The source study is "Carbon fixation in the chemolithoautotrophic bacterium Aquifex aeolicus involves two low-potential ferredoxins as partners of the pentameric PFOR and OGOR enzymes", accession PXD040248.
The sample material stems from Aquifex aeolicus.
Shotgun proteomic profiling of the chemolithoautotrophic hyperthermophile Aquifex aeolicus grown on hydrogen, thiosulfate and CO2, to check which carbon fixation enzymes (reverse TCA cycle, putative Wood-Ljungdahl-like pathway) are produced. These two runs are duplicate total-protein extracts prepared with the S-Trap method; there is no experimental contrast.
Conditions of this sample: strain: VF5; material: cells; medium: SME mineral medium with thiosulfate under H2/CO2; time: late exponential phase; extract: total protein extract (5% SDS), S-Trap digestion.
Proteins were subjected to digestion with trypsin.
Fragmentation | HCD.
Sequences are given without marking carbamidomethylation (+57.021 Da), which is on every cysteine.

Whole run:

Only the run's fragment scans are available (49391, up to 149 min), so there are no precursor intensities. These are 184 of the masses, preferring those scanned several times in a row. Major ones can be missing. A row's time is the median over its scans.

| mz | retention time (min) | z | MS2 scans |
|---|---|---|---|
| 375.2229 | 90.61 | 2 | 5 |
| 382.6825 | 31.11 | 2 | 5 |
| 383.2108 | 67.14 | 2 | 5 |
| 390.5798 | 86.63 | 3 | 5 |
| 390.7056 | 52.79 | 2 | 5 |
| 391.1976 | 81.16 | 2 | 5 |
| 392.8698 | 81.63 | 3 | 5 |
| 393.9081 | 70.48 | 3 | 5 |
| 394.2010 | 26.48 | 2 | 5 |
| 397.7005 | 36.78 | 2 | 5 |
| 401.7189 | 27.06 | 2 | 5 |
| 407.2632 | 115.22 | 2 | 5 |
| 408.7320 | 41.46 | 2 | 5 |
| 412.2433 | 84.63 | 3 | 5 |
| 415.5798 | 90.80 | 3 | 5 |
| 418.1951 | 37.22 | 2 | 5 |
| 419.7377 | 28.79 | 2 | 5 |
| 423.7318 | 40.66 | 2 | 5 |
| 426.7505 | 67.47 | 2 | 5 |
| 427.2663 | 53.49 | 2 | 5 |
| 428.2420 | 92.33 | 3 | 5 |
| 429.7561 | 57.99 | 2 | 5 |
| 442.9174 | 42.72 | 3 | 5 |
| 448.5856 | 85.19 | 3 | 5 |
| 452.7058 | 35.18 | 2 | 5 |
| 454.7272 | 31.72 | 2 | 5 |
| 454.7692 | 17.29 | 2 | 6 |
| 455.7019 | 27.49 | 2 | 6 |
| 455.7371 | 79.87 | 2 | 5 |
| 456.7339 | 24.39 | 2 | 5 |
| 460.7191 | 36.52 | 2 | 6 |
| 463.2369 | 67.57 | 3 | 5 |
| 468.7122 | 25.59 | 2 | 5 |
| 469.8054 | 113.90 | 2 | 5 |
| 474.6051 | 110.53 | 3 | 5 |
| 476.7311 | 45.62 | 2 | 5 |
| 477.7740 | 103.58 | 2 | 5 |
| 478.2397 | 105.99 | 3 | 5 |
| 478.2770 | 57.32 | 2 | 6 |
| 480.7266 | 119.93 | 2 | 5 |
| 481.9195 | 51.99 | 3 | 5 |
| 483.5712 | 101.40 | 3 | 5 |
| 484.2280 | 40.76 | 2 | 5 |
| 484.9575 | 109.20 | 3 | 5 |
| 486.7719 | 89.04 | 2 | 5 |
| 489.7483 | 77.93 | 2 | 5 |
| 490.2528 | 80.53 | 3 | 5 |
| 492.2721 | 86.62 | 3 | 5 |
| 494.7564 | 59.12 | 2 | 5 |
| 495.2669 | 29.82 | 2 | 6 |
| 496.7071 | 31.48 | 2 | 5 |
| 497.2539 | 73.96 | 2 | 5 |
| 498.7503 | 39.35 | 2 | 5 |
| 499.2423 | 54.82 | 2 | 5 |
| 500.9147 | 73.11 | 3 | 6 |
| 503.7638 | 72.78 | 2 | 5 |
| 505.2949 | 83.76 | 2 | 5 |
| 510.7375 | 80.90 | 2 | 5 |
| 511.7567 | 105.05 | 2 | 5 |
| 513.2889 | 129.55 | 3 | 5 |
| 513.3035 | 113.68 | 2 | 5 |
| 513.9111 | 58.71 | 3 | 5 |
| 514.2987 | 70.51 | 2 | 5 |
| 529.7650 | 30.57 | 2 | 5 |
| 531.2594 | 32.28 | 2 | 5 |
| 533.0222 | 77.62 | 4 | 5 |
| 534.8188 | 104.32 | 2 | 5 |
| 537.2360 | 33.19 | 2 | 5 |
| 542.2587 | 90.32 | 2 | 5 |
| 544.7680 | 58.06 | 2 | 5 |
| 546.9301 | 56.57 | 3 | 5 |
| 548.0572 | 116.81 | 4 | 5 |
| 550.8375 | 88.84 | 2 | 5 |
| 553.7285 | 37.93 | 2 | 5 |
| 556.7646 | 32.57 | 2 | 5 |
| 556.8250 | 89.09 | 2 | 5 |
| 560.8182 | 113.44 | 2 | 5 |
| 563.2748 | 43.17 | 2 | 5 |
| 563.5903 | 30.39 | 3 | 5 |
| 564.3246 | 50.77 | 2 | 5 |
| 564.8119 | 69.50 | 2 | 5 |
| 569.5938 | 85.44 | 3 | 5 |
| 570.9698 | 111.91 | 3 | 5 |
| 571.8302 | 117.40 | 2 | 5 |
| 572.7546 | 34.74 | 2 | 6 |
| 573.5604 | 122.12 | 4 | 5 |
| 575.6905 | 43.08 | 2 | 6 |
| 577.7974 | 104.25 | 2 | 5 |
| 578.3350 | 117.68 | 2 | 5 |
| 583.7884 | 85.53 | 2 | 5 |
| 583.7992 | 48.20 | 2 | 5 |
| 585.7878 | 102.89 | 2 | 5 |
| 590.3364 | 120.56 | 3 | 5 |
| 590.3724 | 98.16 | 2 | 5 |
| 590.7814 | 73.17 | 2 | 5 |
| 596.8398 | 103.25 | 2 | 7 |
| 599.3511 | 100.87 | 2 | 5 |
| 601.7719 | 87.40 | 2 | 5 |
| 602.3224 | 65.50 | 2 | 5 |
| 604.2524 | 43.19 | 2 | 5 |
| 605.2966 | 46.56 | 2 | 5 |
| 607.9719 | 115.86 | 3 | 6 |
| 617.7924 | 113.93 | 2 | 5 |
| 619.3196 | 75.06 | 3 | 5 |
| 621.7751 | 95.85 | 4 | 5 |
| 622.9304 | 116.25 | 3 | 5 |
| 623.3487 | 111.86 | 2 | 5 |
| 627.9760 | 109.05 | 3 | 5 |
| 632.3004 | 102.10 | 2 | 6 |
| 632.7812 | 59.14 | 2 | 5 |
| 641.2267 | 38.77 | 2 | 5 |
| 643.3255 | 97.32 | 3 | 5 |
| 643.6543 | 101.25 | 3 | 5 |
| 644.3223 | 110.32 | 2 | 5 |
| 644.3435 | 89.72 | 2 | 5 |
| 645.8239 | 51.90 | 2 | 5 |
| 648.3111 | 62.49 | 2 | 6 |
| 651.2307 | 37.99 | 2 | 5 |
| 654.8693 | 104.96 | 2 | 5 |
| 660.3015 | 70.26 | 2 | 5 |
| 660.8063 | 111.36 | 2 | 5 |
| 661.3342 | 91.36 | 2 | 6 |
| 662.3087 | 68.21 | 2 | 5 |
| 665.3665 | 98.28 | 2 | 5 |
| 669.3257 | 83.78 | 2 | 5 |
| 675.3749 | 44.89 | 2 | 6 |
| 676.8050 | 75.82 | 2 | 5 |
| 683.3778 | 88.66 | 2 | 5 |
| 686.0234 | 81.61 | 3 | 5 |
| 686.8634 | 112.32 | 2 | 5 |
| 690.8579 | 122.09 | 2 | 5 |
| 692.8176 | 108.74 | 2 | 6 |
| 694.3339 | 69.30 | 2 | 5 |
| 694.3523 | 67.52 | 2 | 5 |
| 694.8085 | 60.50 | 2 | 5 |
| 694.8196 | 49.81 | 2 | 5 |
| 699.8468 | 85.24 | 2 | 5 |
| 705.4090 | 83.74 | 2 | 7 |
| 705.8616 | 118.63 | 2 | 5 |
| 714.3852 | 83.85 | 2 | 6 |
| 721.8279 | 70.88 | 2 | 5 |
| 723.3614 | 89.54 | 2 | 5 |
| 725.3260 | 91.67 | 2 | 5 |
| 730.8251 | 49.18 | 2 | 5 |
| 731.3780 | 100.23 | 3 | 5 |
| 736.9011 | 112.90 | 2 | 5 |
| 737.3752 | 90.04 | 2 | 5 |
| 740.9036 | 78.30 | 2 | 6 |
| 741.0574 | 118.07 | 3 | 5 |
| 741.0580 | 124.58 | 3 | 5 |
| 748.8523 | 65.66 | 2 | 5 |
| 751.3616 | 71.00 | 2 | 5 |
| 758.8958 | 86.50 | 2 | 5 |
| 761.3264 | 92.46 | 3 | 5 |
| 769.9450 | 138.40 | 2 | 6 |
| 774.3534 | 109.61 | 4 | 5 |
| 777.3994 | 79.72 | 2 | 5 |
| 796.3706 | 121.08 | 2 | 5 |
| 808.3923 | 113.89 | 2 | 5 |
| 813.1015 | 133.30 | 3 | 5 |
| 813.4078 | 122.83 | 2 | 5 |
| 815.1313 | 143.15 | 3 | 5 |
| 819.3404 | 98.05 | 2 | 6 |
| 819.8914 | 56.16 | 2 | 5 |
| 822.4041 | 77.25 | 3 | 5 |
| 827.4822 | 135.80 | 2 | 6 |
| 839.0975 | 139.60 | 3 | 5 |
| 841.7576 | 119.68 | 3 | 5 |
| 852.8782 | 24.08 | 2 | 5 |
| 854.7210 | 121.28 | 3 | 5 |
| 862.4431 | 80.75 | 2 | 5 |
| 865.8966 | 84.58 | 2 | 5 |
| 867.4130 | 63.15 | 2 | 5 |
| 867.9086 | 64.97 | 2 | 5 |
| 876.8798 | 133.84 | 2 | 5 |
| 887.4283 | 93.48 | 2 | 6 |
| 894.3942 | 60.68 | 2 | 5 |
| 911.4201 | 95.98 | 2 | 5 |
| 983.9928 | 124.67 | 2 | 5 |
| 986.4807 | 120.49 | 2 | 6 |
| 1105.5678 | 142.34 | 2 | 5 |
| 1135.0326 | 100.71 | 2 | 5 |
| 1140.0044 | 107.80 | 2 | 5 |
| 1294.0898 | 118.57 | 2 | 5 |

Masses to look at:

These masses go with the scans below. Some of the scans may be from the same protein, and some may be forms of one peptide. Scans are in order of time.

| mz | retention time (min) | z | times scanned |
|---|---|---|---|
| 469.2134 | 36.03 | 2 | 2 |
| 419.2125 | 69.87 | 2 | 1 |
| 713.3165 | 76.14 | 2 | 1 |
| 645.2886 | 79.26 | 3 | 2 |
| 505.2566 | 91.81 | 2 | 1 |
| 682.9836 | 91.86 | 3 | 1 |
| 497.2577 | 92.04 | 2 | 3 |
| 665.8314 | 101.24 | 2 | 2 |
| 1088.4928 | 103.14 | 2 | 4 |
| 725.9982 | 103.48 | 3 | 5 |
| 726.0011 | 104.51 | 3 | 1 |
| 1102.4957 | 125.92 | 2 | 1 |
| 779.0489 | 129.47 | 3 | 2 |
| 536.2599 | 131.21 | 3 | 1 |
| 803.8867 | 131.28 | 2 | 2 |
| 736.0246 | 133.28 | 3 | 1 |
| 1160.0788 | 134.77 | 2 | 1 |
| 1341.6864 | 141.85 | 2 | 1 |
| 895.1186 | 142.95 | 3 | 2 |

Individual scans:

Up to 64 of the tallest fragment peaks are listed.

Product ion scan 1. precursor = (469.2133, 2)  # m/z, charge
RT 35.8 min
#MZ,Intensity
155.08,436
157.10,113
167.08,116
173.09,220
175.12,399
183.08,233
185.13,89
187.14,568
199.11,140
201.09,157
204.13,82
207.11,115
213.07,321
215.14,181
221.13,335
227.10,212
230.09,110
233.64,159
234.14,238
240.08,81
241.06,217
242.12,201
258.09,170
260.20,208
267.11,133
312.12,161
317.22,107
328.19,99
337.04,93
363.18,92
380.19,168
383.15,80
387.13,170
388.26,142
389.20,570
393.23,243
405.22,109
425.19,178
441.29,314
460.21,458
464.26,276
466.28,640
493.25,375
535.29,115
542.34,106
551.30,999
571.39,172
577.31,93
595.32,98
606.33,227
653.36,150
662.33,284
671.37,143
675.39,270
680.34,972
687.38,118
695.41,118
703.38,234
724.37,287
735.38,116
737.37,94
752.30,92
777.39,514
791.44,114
What each peak is:
mz,ion
175.12,y1
393.23,y3
464.26,y4
551.30,y5
680.34,y6
777.39,y7
389.20,y7(2+)
258.09,b2
387.13,b3
662.33,y6-H2O
380.19,y7-H2O(2+)
240.08,b2-H2O
230.09,a2
460.21,prec-H2O(2+)
Peptide: CPESAAFR
Confidence in the match: near certain, 99%

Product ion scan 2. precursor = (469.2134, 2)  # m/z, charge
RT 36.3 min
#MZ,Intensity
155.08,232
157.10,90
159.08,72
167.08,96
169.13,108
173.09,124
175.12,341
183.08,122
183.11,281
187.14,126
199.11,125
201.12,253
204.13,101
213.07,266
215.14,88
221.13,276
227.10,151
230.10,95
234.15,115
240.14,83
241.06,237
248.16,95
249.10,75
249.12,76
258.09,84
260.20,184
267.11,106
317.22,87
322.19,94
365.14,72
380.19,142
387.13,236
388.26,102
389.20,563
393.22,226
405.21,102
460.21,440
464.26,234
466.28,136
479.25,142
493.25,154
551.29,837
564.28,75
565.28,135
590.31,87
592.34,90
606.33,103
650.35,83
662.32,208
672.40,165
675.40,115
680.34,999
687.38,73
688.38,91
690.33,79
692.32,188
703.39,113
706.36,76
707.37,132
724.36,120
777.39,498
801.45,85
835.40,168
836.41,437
The same precursor as scan 1 and at about the same time. Shared peaks include that scan's b3, y1, y3, y4, y5, y6, y7 and y7(2+).
What each peak is:
mz,ion
175.12,y1
322.19,y2
393.22,y3
464.26,y4
551.29,y5
680.34,y6
777.39,y7
389.20,y7(2+)
258.09,b2
387.13,b3
662.32,y6-H2O
380.19,y7-H2O(2+)
230.10,a2
460.21,prec-H2O(2+)
159.08,int SA
199.11,int PE-CO
227.10,int PE
Peptide: CPESAAFR
Confidence in the match: near certain, 99%

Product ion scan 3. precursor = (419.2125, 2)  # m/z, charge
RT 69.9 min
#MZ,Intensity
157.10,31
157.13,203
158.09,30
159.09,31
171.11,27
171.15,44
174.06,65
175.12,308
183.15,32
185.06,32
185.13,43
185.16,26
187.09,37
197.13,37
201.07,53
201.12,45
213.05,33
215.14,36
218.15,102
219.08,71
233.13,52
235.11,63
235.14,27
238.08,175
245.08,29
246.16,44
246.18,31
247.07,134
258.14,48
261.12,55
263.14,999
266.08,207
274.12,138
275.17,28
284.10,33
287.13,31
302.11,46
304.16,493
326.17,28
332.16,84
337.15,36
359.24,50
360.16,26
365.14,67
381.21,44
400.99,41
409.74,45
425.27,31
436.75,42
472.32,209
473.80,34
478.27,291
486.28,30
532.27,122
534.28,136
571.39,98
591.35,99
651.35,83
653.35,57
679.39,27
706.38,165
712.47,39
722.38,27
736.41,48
What each peak is:
mz,ion
218.15,y2
381.21,y3
478.27,y4
591.35,y5
706.38,y6
247.07,b2
360.16,b3
201.12,y2-NH3
219.08,a2
Peptide: MDLPYAK
Confidence in the match: near certain, 98%

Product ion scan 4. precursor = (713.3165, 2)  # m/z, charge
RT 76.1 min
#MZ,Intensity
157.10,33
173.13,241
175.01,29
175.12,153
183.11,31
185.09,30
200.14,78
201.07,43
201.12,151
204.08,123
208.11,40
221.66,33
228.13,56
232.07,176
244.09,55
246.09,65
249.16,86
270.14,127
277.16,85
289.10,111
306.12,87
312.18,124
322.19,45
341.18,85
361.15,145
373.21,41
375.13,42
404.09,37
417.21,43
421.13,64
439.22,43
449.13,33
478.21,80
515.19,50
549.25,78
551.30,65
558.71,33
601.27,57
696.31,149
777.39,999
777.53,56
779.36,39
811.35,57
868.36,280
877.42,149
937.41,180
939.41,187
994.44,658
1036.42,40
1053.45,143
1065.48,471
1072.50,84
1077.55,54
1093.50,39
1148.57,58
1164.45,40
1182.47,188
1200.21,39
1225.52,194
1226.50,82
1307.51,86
Relative to scan 2, this peptide measures about 488.21 Da heavier. Shared peaks include scan 2's y1, y2, y5 and y7.
What each peak is:
mz,ion
175.12,y1
322.19,y2
551.30,y5
777.39,y7
937.41,y8
994.44,y9
1065.48,y10
1225.52,y11
201.12,b2
361.15,b3
183.11,b2-H2O
173.13,a2
204.08,int CA-CO
232.07,int CA
289.10,int CAG
449.13,int CAGC
Peptide: SLCAGCPESAAFR
Confidence in the match: near certain, 99%

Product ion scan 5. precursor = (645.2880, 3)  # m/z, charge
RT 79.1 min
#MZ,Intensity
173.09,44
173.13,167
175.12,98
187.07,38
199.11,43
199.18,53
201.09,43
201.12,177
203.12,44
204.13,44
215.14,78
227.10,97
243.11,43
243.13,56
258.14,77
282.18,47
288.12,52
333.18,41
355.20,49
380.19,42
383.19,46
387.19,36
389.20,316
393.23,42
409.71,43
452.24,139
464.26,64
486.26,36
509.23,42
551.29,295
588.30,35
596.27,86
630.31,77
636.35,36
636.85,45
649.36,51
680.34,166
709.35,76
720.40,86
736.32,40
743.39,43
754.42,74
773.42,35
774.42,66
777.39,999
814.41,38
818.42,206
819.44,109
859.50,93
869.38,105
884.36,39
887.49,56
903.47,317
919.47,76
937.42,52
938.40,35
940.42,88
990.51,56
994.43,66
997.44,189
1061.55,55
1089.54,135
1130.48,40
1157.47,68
Compared with scan 4, the neutral mass is about 508.22 Da heavier. Shared peaks include scan 4's y1, y5, y7, y8 and y9. Moved by the same mass: that scan's b2 to 709.35 (b6 here), b3 to 869.38 (b7 here).
What each peak is:
mz,ion
175.12,y1
393.23,y3
464.26,y4
551.29,y5
680.34,y6
777.39,y7
389.20,y7(2+)
937.42,y8
994.43,y9
243.13,b2
509.23,b4
596.27,b5
709.35,b6
869.38,b7
940.42,b8
997.44,b9
1157.47,b10
380.19,y7-H2O(2+)
215.14,a2
173.13,int SL-CO
199.11,int PE-CO
201.12,int SL
227.10,int PE
288.12,int ESA
Peptide: IEEHSLCAGCPESAAFR
Confidence in the match: near certain, 99%

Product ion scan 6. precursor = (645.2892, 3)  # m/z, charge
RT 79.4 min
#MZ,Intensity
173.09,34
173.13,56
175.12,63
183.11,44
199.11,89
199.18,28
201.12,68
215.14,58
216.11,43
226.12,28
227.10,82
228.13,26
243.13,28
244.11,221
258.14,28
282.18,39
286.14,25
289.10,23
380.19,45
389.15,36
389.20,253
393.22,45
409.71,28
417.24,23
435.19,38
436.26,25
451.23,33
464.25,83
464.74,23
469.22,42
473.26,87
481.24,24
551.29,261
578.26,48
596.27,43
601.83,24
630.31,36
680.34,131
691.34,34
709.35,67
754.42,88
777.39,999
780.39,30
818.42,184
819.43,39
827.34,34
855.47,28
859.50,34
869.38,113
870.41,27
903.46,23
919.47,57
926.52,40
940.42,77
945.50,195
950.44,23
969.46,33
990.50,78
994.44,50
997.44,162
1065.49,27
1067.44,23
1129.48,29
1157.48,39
The same precursor as scan 5 and at about the same time. The peaks in common include scan 5's y1, y3, y4, y5, y6, y7, y7(2+) and y9.
What each peak is:
mz,ion
175.12,y1
393.22,y3
464.25,y4
551.29,y5
680.34,y6
777.39,y7
389.20,y7(2+)
469.22,y8(2+)
994.44,y9
1065.49,y10
243.13,b2
596.27,b5
709.35,b6
869.38,b7
435.19,b7(2+)
940.42,b8
997.44,b9
1157.48,b10
380.19,y7-H2O(2+)
578.26,b5-H2O
691.34,b6-H2O
215.14,a2
1129.48,a10
173.13,int SL-CO
183.11,int SL-H2O
199.11,int PE-CO
201.12,int SL
227.10,int PE
289.10,int CAG
Peptide: IEEHSLCAGCPESAAFR
Confidence in the match: near certain, 99%

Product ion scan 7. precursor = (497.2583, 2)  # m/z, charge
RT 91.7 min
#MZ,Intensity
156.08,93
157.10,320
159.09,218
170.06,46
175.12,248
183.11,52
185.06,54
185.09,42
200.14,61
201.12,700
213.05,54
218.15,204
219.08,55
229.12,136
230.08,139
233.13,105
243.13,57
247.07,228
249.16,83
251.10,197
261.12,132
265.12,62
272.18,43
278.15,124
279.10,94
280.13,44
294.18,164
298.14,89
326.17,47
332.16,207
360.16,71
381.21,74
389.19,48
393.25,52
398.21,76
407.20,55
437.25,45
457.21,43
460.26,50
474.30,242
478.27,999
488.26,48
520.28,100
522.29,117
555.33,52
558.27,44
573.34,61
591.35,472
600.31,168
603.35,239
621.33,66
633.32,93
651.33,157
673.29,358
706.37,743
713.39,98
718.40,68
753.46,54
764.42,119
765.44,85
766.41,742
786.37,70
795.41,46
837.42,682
Relative to scan 3, the neutral mass is about 156.09 Da heavier. Recurring here: scan 3's y2, y3, y4, y5 and y6.
What each peak is:
mz,ion
218.15,y2
381.21,y3
478.27,y4
591.35,y5
706.37,y6
837.42,y7
157.10,b2
200.14,y2-H2O
201.12,y2-NH3
460.26,y4-H2O
488.26,prec-H2O(2+)
219.08,int MD-CO
229.12,int DL
233.13,int PY-CO
247.07,int MD
261.12,int PY
326.17,int DLP
332.16,int PYA
360.16,int MDL
457.21,int MDLP
Peptide: GVMDLPYAK
Confidence in the match: near certain, 99%
Likely interfering peptide: TREGNDLWLEMK, charge 3, m/z 497.91; its peaks: y2 278.15, y3 407.20, y4 520.28, b5 558.27, b6 673.29, b7 786.37

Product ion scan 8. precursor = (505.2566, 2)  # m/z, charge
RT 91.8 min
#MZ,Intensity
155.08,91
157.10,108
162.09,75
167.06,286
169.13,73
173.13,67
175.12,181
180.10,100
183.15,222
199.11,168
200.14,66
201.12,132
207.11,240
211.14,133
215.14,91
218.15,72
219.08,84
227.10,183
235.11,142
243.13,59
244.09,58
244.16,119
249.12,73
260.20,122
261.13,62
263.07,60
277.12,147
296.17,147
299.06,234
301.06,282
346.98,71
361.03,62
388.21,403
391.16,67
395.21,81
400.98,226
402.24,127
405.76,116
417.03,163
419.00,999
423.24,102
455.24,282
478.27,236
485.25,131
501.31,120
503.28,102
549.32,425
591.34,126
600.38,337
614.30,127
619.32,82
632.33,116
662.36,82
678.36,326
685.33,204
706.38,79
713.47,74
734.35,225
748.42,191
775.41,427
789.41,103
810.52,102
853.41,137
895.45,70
Against scan 7, the neutral mass is about 16.00 Da heavier. The peaks in common include scan 7's b2, y2, y4, y5 and y6. Moved by the same mass: that scan's y7 to 853.41.
What each peak is:
mz,ion
218.15,y2
478.27,y4
591.34,y5
706.38,y6
853.41,y7
157.10,b2
200.14,y2-H2O
201.12,y2-NH3
789.41,y7-CH4SO
Peptide: GVM[Oxidation]DLPYAK
Confidence in the match: very likely, 90%

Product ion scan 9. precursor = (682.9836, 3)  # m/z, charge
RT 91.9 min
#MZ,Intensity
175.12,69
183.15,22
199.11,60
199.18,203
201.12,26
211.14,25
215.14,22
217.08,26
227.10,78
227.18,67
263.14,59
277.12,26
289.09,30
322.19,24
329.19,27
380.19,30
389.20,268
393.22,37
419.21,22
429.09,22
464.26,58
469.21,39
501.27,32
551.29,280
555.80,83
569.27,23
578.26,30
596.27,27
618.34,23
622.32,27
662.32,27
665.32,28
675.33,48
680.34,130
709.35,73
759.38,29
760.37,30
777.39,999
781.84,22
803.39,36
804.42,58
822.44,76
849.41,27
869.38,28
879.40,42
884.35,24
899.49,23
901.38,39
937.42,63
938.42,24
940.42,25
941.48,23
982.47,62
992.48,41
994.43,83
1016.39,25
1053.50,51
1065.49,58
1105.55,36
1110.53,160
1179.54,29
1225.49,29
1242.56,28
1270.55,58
Against scan 6, this peptide measures about 113.08 Da heavier. The peaks in common include that scan's y4, y5, y6, y7, y7(2+), y8(2+), y9 and y10. Shifted by that mass: scan 6's b5 to 709.35 (b6 here), b6 to 822.44 (b7 here), b7 to 982.47 (b8 here), b8 to 1053.50 (b9 here), b9 to 1110.53 (b10 here).
What each peak is:
mz,ion
175.12,y1
322.19,y2
393.22,y3
464.26,y4
551.29,y5
680.34,y6
777.39,y7
389.20,y7(2+)
937.42,y8
469.21,y8(2+)
994.43,y9
1065.49,y10
781.84,y14(2+)
227.18,b2
622.32,b5
709.35,b6
822.44,b7
982.47,b8
1053.50,b9
1110.53,b10
1270.55,b11
662.32,y6-H2O
759.38,y7-H2O
760.37,y7-NH3
380.19,y7-H2O(2+)
804.42,b7-H2O
199.18,a2
1242.56,a11
199.11,int PE-CO
201.12,int SL
217.08,int ES
227.10,int PE
289.09,int CAG
Peptide: LIEEHSLCAGCPESAAFR
Confidence in the match: near certain, 99%

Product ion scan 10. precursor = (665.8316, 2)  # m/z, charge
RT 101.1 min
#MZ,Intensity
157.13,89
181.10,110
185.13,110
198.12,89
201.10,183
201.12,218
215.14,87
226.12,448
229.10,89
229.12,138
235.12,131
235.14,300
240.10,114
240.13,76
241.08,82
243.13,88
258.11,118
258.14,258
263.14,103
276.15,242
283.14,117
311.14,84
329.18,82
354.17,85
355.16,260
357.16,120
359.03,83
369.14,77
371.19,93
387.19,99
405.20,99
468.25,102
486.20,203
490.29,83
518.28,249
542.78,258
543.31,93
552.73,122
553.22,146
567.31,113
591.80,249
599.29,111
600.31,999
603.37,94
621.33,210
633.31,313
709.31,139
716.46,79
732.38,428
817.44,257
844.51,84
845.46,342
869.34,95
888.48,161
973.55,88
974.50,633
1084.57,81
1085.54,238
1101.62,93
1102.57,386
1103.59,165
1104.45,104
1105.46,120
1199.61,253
What each peak is:
mz,ion
276.15,y2
405.20,y3
518.28,y4
633.31,y5
732.38,y6
845.46,y7
974.50,y8
1102.57,y9
1199.61,y10
600.31,y10(2+)
229.10,b2
357.16,b3
486.20,b4
599.29,b5
258.14,y2-H2O
387.19,y3-H2O
1085.54,y9-NH3
542.78,y9-H2O(2+)
591.80,y10-NH3(2+)
201.10,a2
198.12,int PQ-CO
201.12,int DL-CO
215.14,int EI-CO
226.12,int PQ
229.12,int DL
240.10,int QE-H2O
243.13,int EI
258.11,int QE
355.16,int PQE
371.19,int QEI
468.25,int PQEI
567.31,int PQEIV
Peptide: MPQEIVDLEEK
Confidence in the match: near certain, 99%

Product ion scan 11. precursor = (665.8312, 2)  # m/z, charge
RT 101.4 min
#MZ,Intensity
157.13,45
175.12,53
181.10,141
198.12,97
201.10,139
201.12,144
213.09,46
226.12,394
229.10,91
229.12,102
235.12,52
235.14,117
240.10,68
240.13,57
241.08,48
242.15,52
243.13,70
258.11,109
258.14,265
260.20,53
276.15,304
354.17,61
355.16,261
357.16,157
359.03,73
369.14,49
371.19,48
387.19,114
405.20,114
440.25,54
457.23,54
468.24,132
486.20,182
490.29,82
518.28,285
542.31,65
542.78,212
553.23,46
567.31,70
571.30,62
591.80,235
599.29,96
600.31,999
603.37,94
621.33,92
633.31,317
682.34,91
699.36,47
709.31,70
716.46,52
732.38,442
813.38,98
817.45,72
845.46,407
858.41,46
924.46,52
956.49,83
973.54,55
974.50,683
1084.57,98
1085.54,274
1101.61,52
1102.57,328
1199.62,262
Same precursor as scan 10 and at about the same time. Shared peaks include scan 10's y4, y5, y6, y7, y8, y9, y10 and y10(2+).
What each peak is:
mz,ion
276.15,y2
405.20,y3
518.28,y4
633.31,y5
732.38,y6
845.46,y7
974.50,y8
1102.57,y9
1199.62,y10
600.31,y10(2+)
229.10,b2
357.16,b3
486.20,b4
599.29,b5
813.38,b7
258.14,y2-H2O
387.19,y3-H2O
956.49,y8-H2O
1085.54,y9-NH3
542.78,y9-H2O(2+)
591.80,y10-NH3(2+)
201.10,a2
198.12,int PQ-CO
201.12,int DL-CO
226.12,int PQ
229.12,int DL
240.10,int QE-H2O
243.13,int EI
258.11,int QE
355.16,int PQE
371.19,int QEI
457.23,int EIVD
468.24,int PQEI
567.31,int PQEIV
682.34,int PQEIVD
Peptide: MPQEIVDLEEK
Confidence in the match: near certain, 99%

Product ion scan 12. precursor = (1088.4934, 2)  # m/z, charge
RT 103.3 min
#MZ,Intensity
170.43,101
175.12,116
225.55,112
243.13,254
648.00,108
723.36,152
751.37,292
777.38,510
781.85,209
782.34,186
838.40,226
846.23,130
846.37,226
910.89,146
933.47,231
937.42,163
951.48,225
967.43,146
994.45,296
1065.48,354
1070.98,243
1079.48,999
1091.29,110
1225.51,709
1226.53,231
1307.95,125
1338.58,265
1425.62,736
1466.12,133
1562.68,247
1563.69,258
Against scan 9, the neutral mass is about 129.04 Da heavier. The peaks in common include that scan's y1, y7, y8, y9, y10 and y14(2+). Moved by the same mass: that scan's b5 to 751.37 (b6 here), b6 to 838.40 (b7 here), b7 to 951.48 (b8 here).
What each peak is:
mz,ion
175.12,y1
777.38,y7
937.42,y8
994.45,y9
1065.48,y10
1225.51,y11
1338.58,y12
1425.62,y13
1562.68,y14
781.85,y14(2+)
846.37,y15(2+)
910.89,y16(2+)
967.43,y17(2+)
243.13,b2
751.37,b6
838.40,b7
951.48,b8
933.47,b8-H2O
723.36,a6
1079.48,prec-H2O(2+)
1563.69,y14 13C
Peptide: ELIEEHSLCAGCPESAAFR
Confidence in the match: near certain, 99%

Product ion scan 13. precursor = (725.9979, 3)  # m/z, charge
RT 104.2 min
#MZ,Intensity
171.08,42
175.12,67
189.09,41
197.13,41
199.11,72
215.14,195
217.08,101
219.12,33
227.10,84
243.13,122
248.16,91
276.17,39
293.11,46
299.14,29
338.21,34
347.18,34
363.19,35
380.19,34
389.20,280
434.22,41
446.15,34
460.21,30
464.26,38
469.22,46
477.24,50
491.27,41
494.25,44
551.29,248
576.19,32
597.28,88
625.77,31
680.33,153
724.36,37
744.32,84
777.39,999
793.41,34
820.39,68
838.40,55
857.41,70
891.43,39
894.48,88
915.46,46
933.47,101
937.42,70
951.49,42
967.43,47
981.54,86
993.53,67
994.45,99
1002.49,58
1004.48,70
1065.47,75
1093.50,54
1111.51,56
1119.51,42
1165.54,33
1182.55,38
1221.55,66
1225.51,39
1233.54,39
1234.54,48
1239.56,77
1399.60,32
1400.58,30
The same neutral mass as scan 12, in a different charge state. Shared peaks include that scan's b8, y1, y7, y8, y9, y10, y11 and y17(2+).
What each peak is:
mz,ion
175.12,y1
464.26,y4
551.29,y5
680.33,y6
777.39,y7
389.20,y7(2+)
937.42,y8
469.22,y8(2+)
994.45,y9
1065.47,y10
1225.51,y11
967.43,y17(2+)
243.13,b2
838.40,b7
951.49,b8
1111.51,b9
1182.55,b10
1239.56,b11
1399.60,b12
380.19,y7-H2O(2+)
460.21,y8-H2O(2+)
338.21,b3-H2O
820.39,b7-H2O
933.47,b8-H2O
1093.50,b9-H2O
1221.55,b11-H2O
215.14,a2
189.09,int ES-CO
199.11,int PE-CO
217.08,int ES
227.10,int PE
Peptide: ELIEEHSLCAGCPESAAFR
Confidence in the match: near certain, 99%

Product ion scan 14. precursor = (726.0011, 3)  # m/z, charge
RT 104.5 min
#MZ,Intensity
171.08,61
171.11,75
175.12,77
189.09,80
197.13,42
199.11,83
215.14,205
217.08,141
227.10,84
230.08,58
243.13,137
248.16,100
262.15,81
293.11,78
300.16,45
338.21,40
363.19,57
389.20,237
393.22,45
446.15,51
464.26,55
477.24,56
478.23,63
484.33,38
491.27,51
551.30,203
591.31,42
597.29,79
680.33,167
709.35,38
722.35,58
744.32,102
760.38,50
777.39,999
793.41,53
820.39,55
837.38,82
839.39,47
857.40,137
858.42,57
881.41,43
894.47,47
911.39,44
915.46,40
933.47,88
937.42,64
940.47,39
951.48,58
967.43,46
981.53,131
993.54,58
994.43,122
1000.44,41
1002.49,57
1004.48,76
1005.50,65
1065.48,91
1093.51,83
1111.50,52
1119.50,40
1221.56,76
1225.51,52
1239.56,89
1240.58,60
Same neutral mass as scan 12, at another charge. Recurring here: scan 12's b2, b8, y1, y7, y8, y10, y11 and y17(2+).
What each peak is:
mz,ion
175.12,y1
393.22,y3
464.26,y4
551.30,y5
680.33,y6
777.39,y7
389.20,y7(2+)
937.42,y8
994.43,y9
1065.48,y10
1225.51,y11
967.43,y17(2+)
243.13,b2
951.48,b8
1111.50,b9
1239.56,b11
338.21,b3-H2O
820.39,b7-H2O
933.47,b8-H2O
1093.51,b9-H2O
1221.56,b11-H2O
215.14,a2
189.09,int ES-CO
199.11,int PE-CO
217.08,int ES
227.10,int PE
Peptide: ELIEEHSLCAGCPESAAFR
Confidence in the match: near certain, 99%

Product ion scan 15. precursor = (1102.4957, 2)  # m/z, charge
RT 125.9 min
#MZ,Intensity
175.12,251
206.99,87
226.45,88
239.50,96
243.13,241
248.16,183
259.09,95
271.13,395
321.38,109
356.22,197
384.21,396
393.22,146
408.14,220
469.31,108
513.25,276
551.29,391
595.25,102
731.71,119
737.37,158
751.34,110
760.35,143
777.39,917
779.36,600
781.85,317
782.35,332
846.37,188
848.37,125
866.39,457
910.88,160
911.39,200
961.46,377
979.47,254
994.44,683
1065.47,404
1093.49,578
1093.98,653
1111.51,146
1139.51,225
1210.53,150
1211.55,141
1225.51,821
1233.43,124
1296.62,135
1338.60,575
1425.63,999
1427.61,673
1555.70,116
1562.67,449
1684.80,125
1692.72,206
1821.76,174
Against scan 14, the neutral mass is about 28.00 Da heavier. Shared peaks include scan 14's y1, y3, y5, y7, y9, y10 and y11. Shifted by that mass: scan 14's b2 to 271.13, b8 to 979.47, b9 to 1139.51.
What each peak is:
mz,ion
175.12,y1
393.22,y3
551.29,y5
777.39,y7
994.44,y9
1065.47,y10
1225.51,y11
1338.60,y12
1425.63,y13
1562.67,y14
781.85,y14(2+)
846.37,y15(2+)
910.88,y16(2+)
271.13,b2
384.21,b3
513.25,b4
779.36,b6
866.39,b7
979.47,b8
1139.51,b9
1210.53,b10
1427.61,b12
760.35,y7-NH3
848.37,b7-H2O
961.46,b8-H2O
243.13,a2
356.22,a3
1111.51,a9
1093.49,prec-H2O(2+)
1093.98,prec-NH3(2+)
259.09,int EE
782.35,y14(2+) 13C
911.39,y16(2+) 13C
Peptide: [Formyl]-ELIEEHSLCAGCPESAAFR
Confidence in the match: very likely, 85%

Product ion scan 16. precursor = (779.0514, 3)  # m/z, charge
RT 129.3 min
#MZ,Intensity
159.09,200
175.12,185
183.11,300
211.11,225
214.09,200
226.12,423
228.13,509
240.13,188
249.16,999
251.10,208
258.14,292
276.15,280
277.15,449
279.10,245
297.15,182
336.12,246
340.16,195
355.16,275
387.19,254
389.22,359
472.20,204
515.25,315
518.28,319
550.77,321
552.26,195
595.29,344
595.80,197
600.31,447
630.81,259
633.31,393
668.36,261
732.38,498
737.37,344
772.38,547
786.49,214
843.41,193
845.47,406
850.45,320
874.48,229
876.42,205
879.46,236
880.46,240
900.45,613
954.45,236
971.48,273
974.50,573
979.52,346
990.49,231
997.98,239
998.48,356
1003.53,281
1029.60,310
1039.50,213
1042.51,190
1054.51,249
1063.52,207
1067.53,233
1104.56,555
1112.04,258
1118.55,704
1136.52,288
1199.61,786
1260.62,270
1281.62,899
Compared with scan 10, the neutral mass is about 1004.48 Da heavier. Recurring here: scan 10's y2, y4, y5, y6, y7, y8, y10 and y10(2+).
What each peak is:
mz,ion
276.15,y2
518.28,y4
633.31,y5
732.38,y6
845.47,y7
974.50,y8
1199.61,y10
600.31,y10(2+)
1054.51,y17(2+)
228.13,b2
472.20,b4
1136.52,b9
258.14,y2-H2O
387.19,y3-H2O
211.11,b2-NH3
971.48,b8-H2O
843.41,b14-NH3(2+)
355.16,int PQE
Peptide: INEDLKEFM[Oxidation]PQEIVDLEEK
Confidence in the match: near certain, 99%

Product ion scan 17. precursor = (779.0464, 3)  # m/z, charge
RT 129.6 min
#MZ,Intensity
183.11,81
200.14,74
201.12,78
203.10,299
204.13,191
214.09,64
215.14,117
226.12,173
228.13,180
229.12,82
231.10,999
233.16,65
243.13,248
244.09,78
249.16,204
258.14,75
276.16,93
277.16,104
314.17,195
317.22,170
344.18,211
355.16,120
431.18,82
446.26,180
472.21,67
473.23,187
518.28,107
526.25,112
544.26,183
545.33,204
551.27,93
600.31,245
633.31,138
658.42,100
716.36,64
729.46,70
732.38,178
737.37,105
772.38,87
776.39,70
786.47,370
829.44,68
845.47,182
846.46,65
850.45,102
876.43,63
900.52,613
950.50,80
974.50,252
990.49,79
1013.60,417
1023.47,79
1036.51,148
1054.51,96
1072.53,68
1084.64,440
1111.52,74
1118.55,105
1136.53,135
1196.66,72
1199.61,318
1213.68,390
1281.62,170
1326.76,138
The same precursor as scan 16 and at about the same time. The peaks in common include that scan's y4, y5, y6, y7, y8, y10, y10(2+) and y17(2+).
What each peak is:
mz,ion
276.16,y2
203.10,y3(2+)
518.28,y4
633.31,y5
732.38,y6
845.47,y7
974.50,y8
1199.61,y10
600.31,y10(2+)
1054.51,y17(2+)
1111.52,y18(2+)
228.13,b2
472.21,b4
1136.53,b9
258.14,y2-H2O
1072.53,b9-CH4SO
200.14,a2
355.16,int PQE
Peptide: INEDLKEFM[Oxidation]PQEIVDLEEK
Confidence in the match: very likely, 90%

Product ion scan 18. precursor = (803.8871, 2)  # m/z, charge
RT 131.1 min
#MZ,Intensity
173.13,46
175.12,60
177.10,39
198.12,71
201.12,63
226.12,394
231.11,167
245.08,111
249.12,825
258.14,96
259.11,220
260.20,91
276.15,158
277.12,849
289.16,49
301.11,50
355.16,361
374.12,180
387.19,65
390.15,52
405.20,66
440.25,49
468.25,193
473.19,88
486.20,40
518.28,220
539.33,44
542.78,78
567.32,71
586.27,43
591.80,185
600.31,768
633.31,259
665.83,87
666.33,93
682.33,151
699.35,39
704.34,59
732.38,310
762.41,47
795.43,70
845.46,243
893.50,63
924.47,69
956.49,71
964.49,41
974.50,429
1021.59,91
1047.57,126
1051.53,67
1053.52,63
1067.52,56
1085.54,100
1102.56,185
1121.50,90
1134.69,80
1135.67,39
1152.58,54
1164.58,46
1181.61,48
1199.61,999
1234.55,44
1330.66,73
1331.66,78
Relative to scan 10, this peptide measures about 276.11 Da heavier. Shared peaks include scan 10's y4, y5, y6, y7, y8, y9, y10 and y10(2+).
What each peak is:
mz,ion
276.15,y2
405.20,y3
518.28,y4
633.31,y5
732.38,y6
845.46,y7
974.50,y8
1102.56,y9
1199.61,y10
600.31,y10(2+)
1330.66,y11
665.83,y11(2+)
277.12,b2
258.14,y2-H2O
387.19,y3-H2O
956.49,y8-H2O
1085.54,y9-NH3
542.78,y9-H2O(2+)
1181.61,y10-H2O
591.80,y10-NH3(2+)
259.11,b2-H2O
390.15,b3-H2O
249.12,a2
198.12,int PQ-CO
226.12,int PQ
355.16,int PQE
468.25,int PQEI
486.20,int MPQE
567.32,int PQEIV
682.33,int PQEIVD
666.33,y11(2+) 13C
1331.66,y11 13C
Peptide: EFMPQEIVDLEEK
Confidence in the match: near certain, 99%

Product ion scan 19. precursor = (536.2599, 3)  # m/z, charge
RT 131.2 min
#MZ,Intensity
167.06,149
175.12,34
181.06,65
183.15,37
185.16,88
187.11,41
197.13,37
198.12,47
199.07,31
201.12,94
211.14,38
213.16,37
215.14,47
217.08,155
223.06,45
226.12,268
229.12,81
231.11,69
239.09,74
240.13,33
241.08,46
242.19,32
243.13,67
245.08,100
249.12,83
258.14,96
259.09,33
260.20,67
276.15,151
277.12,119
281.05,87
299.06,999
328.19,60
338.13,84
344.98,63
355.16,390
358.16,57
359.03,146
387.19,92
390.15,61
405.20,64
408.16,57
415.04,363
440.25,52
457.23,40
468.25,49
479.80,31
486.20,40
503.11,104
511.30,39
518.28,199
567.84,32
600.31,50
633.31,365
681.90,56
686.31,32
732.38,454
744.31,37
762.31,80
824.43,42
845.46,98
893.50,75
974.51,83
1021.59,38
The same neutral mass as scan 18, in a different charge state and at about the same time. The peaks in common include that scan's y2, y3, y4, y5, y6, y7, y8 and y10(2+).
What each peak is:
mz,ion
276.15,y2
405.20,y3
518.28,y4
633.31,y5
732.38,y6
845.46,y7
974.51,y8
600.31,y10(2+)
277.12,b2
408.16,b3
762.31,b6
258.14,y2-H2O
387.19,y3-H2O
390.15,b3-H2O
744.31,b6-H2O
249.12,a2
355.16,int PQE
358.16,int DLE
457.23,int EIVD
468.25,int PQEI
486.20,int MPQE
Peptide: EFMPQEIVDLEEK
Confidence in the match: near certain, 99%

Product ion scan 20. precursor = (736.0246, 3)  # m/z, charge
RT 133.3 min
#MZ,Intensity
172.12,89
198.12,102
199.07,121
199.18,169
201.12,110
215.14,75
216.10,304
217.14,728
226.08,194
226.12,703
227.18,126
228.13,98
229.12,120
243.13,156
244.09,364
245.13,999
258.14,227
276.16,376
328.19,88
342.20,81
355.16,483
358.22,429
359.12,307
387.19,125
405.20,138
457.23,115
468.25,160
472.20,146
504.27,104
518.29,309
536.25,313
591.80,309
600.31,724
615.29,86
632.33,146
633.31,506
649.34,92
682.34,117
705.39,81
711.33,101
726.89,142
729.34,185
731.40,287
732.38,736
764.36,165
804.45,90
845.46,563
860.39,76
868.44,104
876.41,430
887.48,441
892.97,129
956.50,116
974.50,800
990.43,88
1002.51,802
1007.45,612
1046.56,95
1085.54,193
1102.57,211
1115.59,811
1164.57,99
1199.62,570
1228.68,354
Relative to scan 18, this peptide measures about 599.29 Da heavier. The peaks in common include scan 18's y4, y5, y6, y7, y8, y9, y10 and y10(2+). Shifted by that mass: that scan's b2 to 876.41 (b7 here).
What each peak is:
mz,ion
276.16,y2
405.20,y3
518.29,y4
633.31,y5
732.38,y6
845.46,y7
974.50,y8
1102.57,y9
1199.62,y10
600.31,y10(2+)
244.09,b2
359.12,b3
472.20,b4
729.34,b6
876.41,b7
1007.45,b8
258.14,y2-H2O
387.19,y3-H2O
615.29,y5-H2O
956.50,y8-H2O
1085.54,y9-NH3
591.80,y10-NH3(2+)
226.08,b2-H2O
711.33,b6-H2O
216.10,a2
198.12,int PQ-CO
201.12,int DL-CO
215.14,int EI-CO
226.12,int PQ
229.12,int DL
243.13,int EI
328.19,int IVD
342.20,int EIV
355.16,int PQE
457.23,int EIVD
468.25,int PQEI
536.25,int KEFM
682.34,int PQEIVD
Peptide: NEDLKEFMPQEIVDLEEK
Confidence in the match: near certain, 99%

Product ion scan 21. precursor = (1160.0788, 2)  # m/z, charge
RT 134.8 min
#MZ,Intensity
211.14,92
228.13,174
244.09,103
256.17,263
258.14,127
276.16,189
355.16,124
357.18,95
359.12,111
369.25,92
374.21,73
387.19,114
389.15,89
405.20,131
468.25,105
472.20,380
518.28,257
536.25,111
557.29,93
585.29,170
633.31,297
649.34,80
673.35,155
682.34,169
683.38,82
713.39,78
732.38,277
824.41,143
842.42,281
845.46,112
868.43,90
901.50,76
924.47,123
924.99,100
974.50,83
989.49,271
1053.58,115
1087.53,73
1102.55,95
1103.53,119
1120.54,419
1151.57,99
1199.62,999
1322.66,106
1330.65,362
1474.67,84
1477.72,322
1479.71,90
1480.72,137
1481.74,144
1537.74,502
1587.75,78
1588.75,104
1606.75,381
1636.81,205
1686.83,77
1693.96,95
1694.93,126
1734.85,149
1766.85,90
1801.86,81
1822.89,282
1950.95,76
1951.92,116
Relative to scan 17, this peptide measures about 15.97 Da lighter. The peaks in common include scan 17's b4, y2, y4, y5, y6, y7, y8 and y10. Moved by the same mass, divided by the ion's charge: scan 17's b9 to 1120.54, y18(2+) to 1103.53.
What each peak is:
mz,ion
276.16,y2
405.20,y3
518.28,y4
633.31,y5
732.38,y6
845.46,y7
974.50,y8
1102.55,y9
1199.62,y10
1330.65,y11
1477.72,y12
1606.75,y13
1734.85,y14
924.47,y15(2+)
1103.53,y18(2+)
228.13,b2
357.18,b3
472.20,b4
585.29,b5
713.39,b6
842.42,b7
989.49,b8
1120.54,b9
1474.67,b12
1587.75,b13
1686.83,b14
1801.86,b15
258.14,y2-H2O
387.19,y3-H2O
1588.75,y13-H2O
824.41,b7-H2O
557.29,a5
1151.57,prec-NH3(2+)
244.09,int NE
355.16,int PQE
359.12,int NED
468.25,int PQEI
536.25,int KEFM
682.34,int PQEIVD
Peptide: INEDLKEFMPQEIVDLEEK
Confidence in the match: near certain, 99%

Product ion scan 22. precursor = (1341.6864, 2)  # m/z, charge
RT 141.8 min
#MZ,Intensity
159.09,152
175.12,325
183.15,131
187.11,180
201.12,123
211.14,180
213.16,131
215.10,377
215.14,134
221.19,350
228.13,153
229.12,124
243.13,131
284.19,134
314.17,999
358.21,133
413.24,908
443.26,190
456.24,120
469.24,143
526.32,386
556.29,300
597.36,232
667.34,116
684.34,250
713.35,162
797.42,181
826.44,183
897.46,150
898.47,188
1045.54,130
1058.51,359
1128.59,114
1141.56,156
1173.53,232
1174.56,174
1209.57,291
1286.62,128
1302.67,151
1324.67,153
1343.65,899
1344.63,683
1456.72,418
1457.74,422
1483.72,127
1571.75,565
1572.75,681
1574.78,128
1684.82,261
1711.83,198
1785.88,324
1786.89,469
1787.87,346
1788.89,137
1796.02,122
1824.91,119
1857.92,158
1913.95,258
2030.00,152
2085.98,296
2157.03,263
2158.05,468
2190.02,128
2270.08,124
What each peak is:
mz,ion
175.12,y1
556.29,y4
684.34,y5
797.42,y6
898.47,y7
1058.51,y8
1173.53,y9
1286.62,y10
1343.65,y11
1456.72,y12
1571.75,y13
1684.82,y14
1785.88,y15
1913.95,y17
2085.98,y19
2157.03,y20
2270.08,y21
215.10,b2
314.17,b3
413.24,b4
526.32,b5
597.36,b6
826.44,b9
897.46,b10
187.11,a2
201.12,int ID-CO
213.16,int VI
215.14,int TI
229.12,int ID
284.19,int VIA
1572.75,y13 13C
1786.89,y15 13C
2158.05,y20 13C
Peptide: DVVVIAGDGATIDIGLDCTLQSFFR
Confidence in the match: very likely, 90%

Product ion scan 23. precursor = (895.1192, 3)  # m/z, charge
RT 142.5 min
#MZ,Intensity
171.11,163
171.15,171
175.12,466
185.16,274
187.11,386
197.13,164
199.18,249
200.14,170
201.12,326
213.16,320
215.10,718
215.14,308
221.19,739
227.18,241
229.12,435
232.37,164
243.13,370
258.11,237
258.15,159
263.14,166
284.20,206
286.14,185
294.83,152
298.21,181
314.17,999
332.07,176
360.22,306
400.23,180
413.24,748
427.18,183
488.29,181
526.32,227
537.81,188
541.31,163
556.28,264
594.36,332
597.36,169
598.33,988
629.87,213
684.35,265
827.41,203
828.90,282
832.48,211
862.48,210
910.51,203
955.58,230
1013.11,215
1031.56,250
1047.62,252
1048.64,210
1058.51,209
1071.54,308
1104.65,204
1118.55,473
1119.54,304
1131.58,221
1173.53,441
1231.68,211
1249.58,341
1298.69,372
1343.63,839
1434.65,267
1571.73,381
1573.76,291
What each peak is:
mz,ion
175.12,y1
556.28,y4
684.35,y5
1058.51,y8
1173.53,y9
1343.63,y11
1571.73,y13
215.10,b2
314.17,b3
413.24,b4
526.32,b5
597.36,b6
187.11,a2
284.20,int VIA
286.14,int DIG
298.21,int VVV
Peptide: DVVVIAGDGATIDIGLDCTLQSFFR as its M+1 isotope
Confidence in the match: near certain, 99%

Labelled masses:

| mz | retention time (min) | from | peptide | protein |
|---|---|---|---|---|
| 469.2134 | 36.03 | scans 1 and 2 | CPESAAFR | forB1 |
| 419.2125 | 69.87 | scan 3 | MDLPYAK | forB1 |
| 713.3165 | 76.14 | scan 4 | SLCAGCPESAAFR | forB1 |
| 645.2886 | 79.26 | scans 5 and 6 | IEEHSLCAGCPESAAFR | forB1 |
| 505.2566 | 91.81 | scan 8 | GVM[Oxidation]DLPYAK | forB1 |
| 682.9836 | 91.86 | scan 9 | LIEEHSLCAGCPESAAFR | forB1 |
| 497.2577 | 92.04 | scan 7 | GVMDLPYAK | forB1 |
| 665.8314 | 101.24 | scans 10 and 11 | MPQEIVDLEEK | forB1 |
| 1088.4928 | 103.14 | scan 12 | ELIEEHSLCAGCPESAAFR | forB1 |
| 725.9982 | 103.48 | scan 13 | ELIEEHSLCAGCPESAAFR | forB1 |
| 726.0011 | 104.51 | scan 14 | ELIEEHSLCAGCPESAAFR | forB1 |
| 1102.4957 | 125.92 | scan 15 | [Formyl]-ELIEEHSLCAGCPESAAFR | forB1 |
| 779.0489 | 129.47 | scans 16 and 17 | INEDLKEFM[Oxidation]PQEIVDLEEK | forB1 |
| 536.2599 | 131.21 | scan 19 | EFMPQEIVDLEEK | forB1 |
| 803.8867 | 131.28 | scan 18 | EFMPQEIVDLEEK | forB1 |
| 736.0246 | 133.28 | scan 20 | NEDLKEFMPQEIVDLEEK | forB1 |
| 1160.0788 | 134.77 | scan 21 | INEDLKEFMPQEIVDLEEK | forB1 |
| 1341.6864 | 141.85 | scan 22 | DVVVIAGDGATIDIGLDCTLQSFFR | forB1 |
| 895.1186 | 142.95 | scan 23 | DVVVIAGDGATIDIGLDCTLQSFFR as its M+1 isotope | forB1 |

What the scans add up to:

- Scans 1, 2, 3, 4, 5, 6, 7, 8, 9, 10, 11, 12, 13, 14, 15, 16, 17, 18, 19, 20, 21, 22 and 23: 12 peptides of Ferredoxin oxidoreductase beta subunit (forB1, O67255). These scans cover residues 8-26, 35-62 and 123-147 of its 286 residues.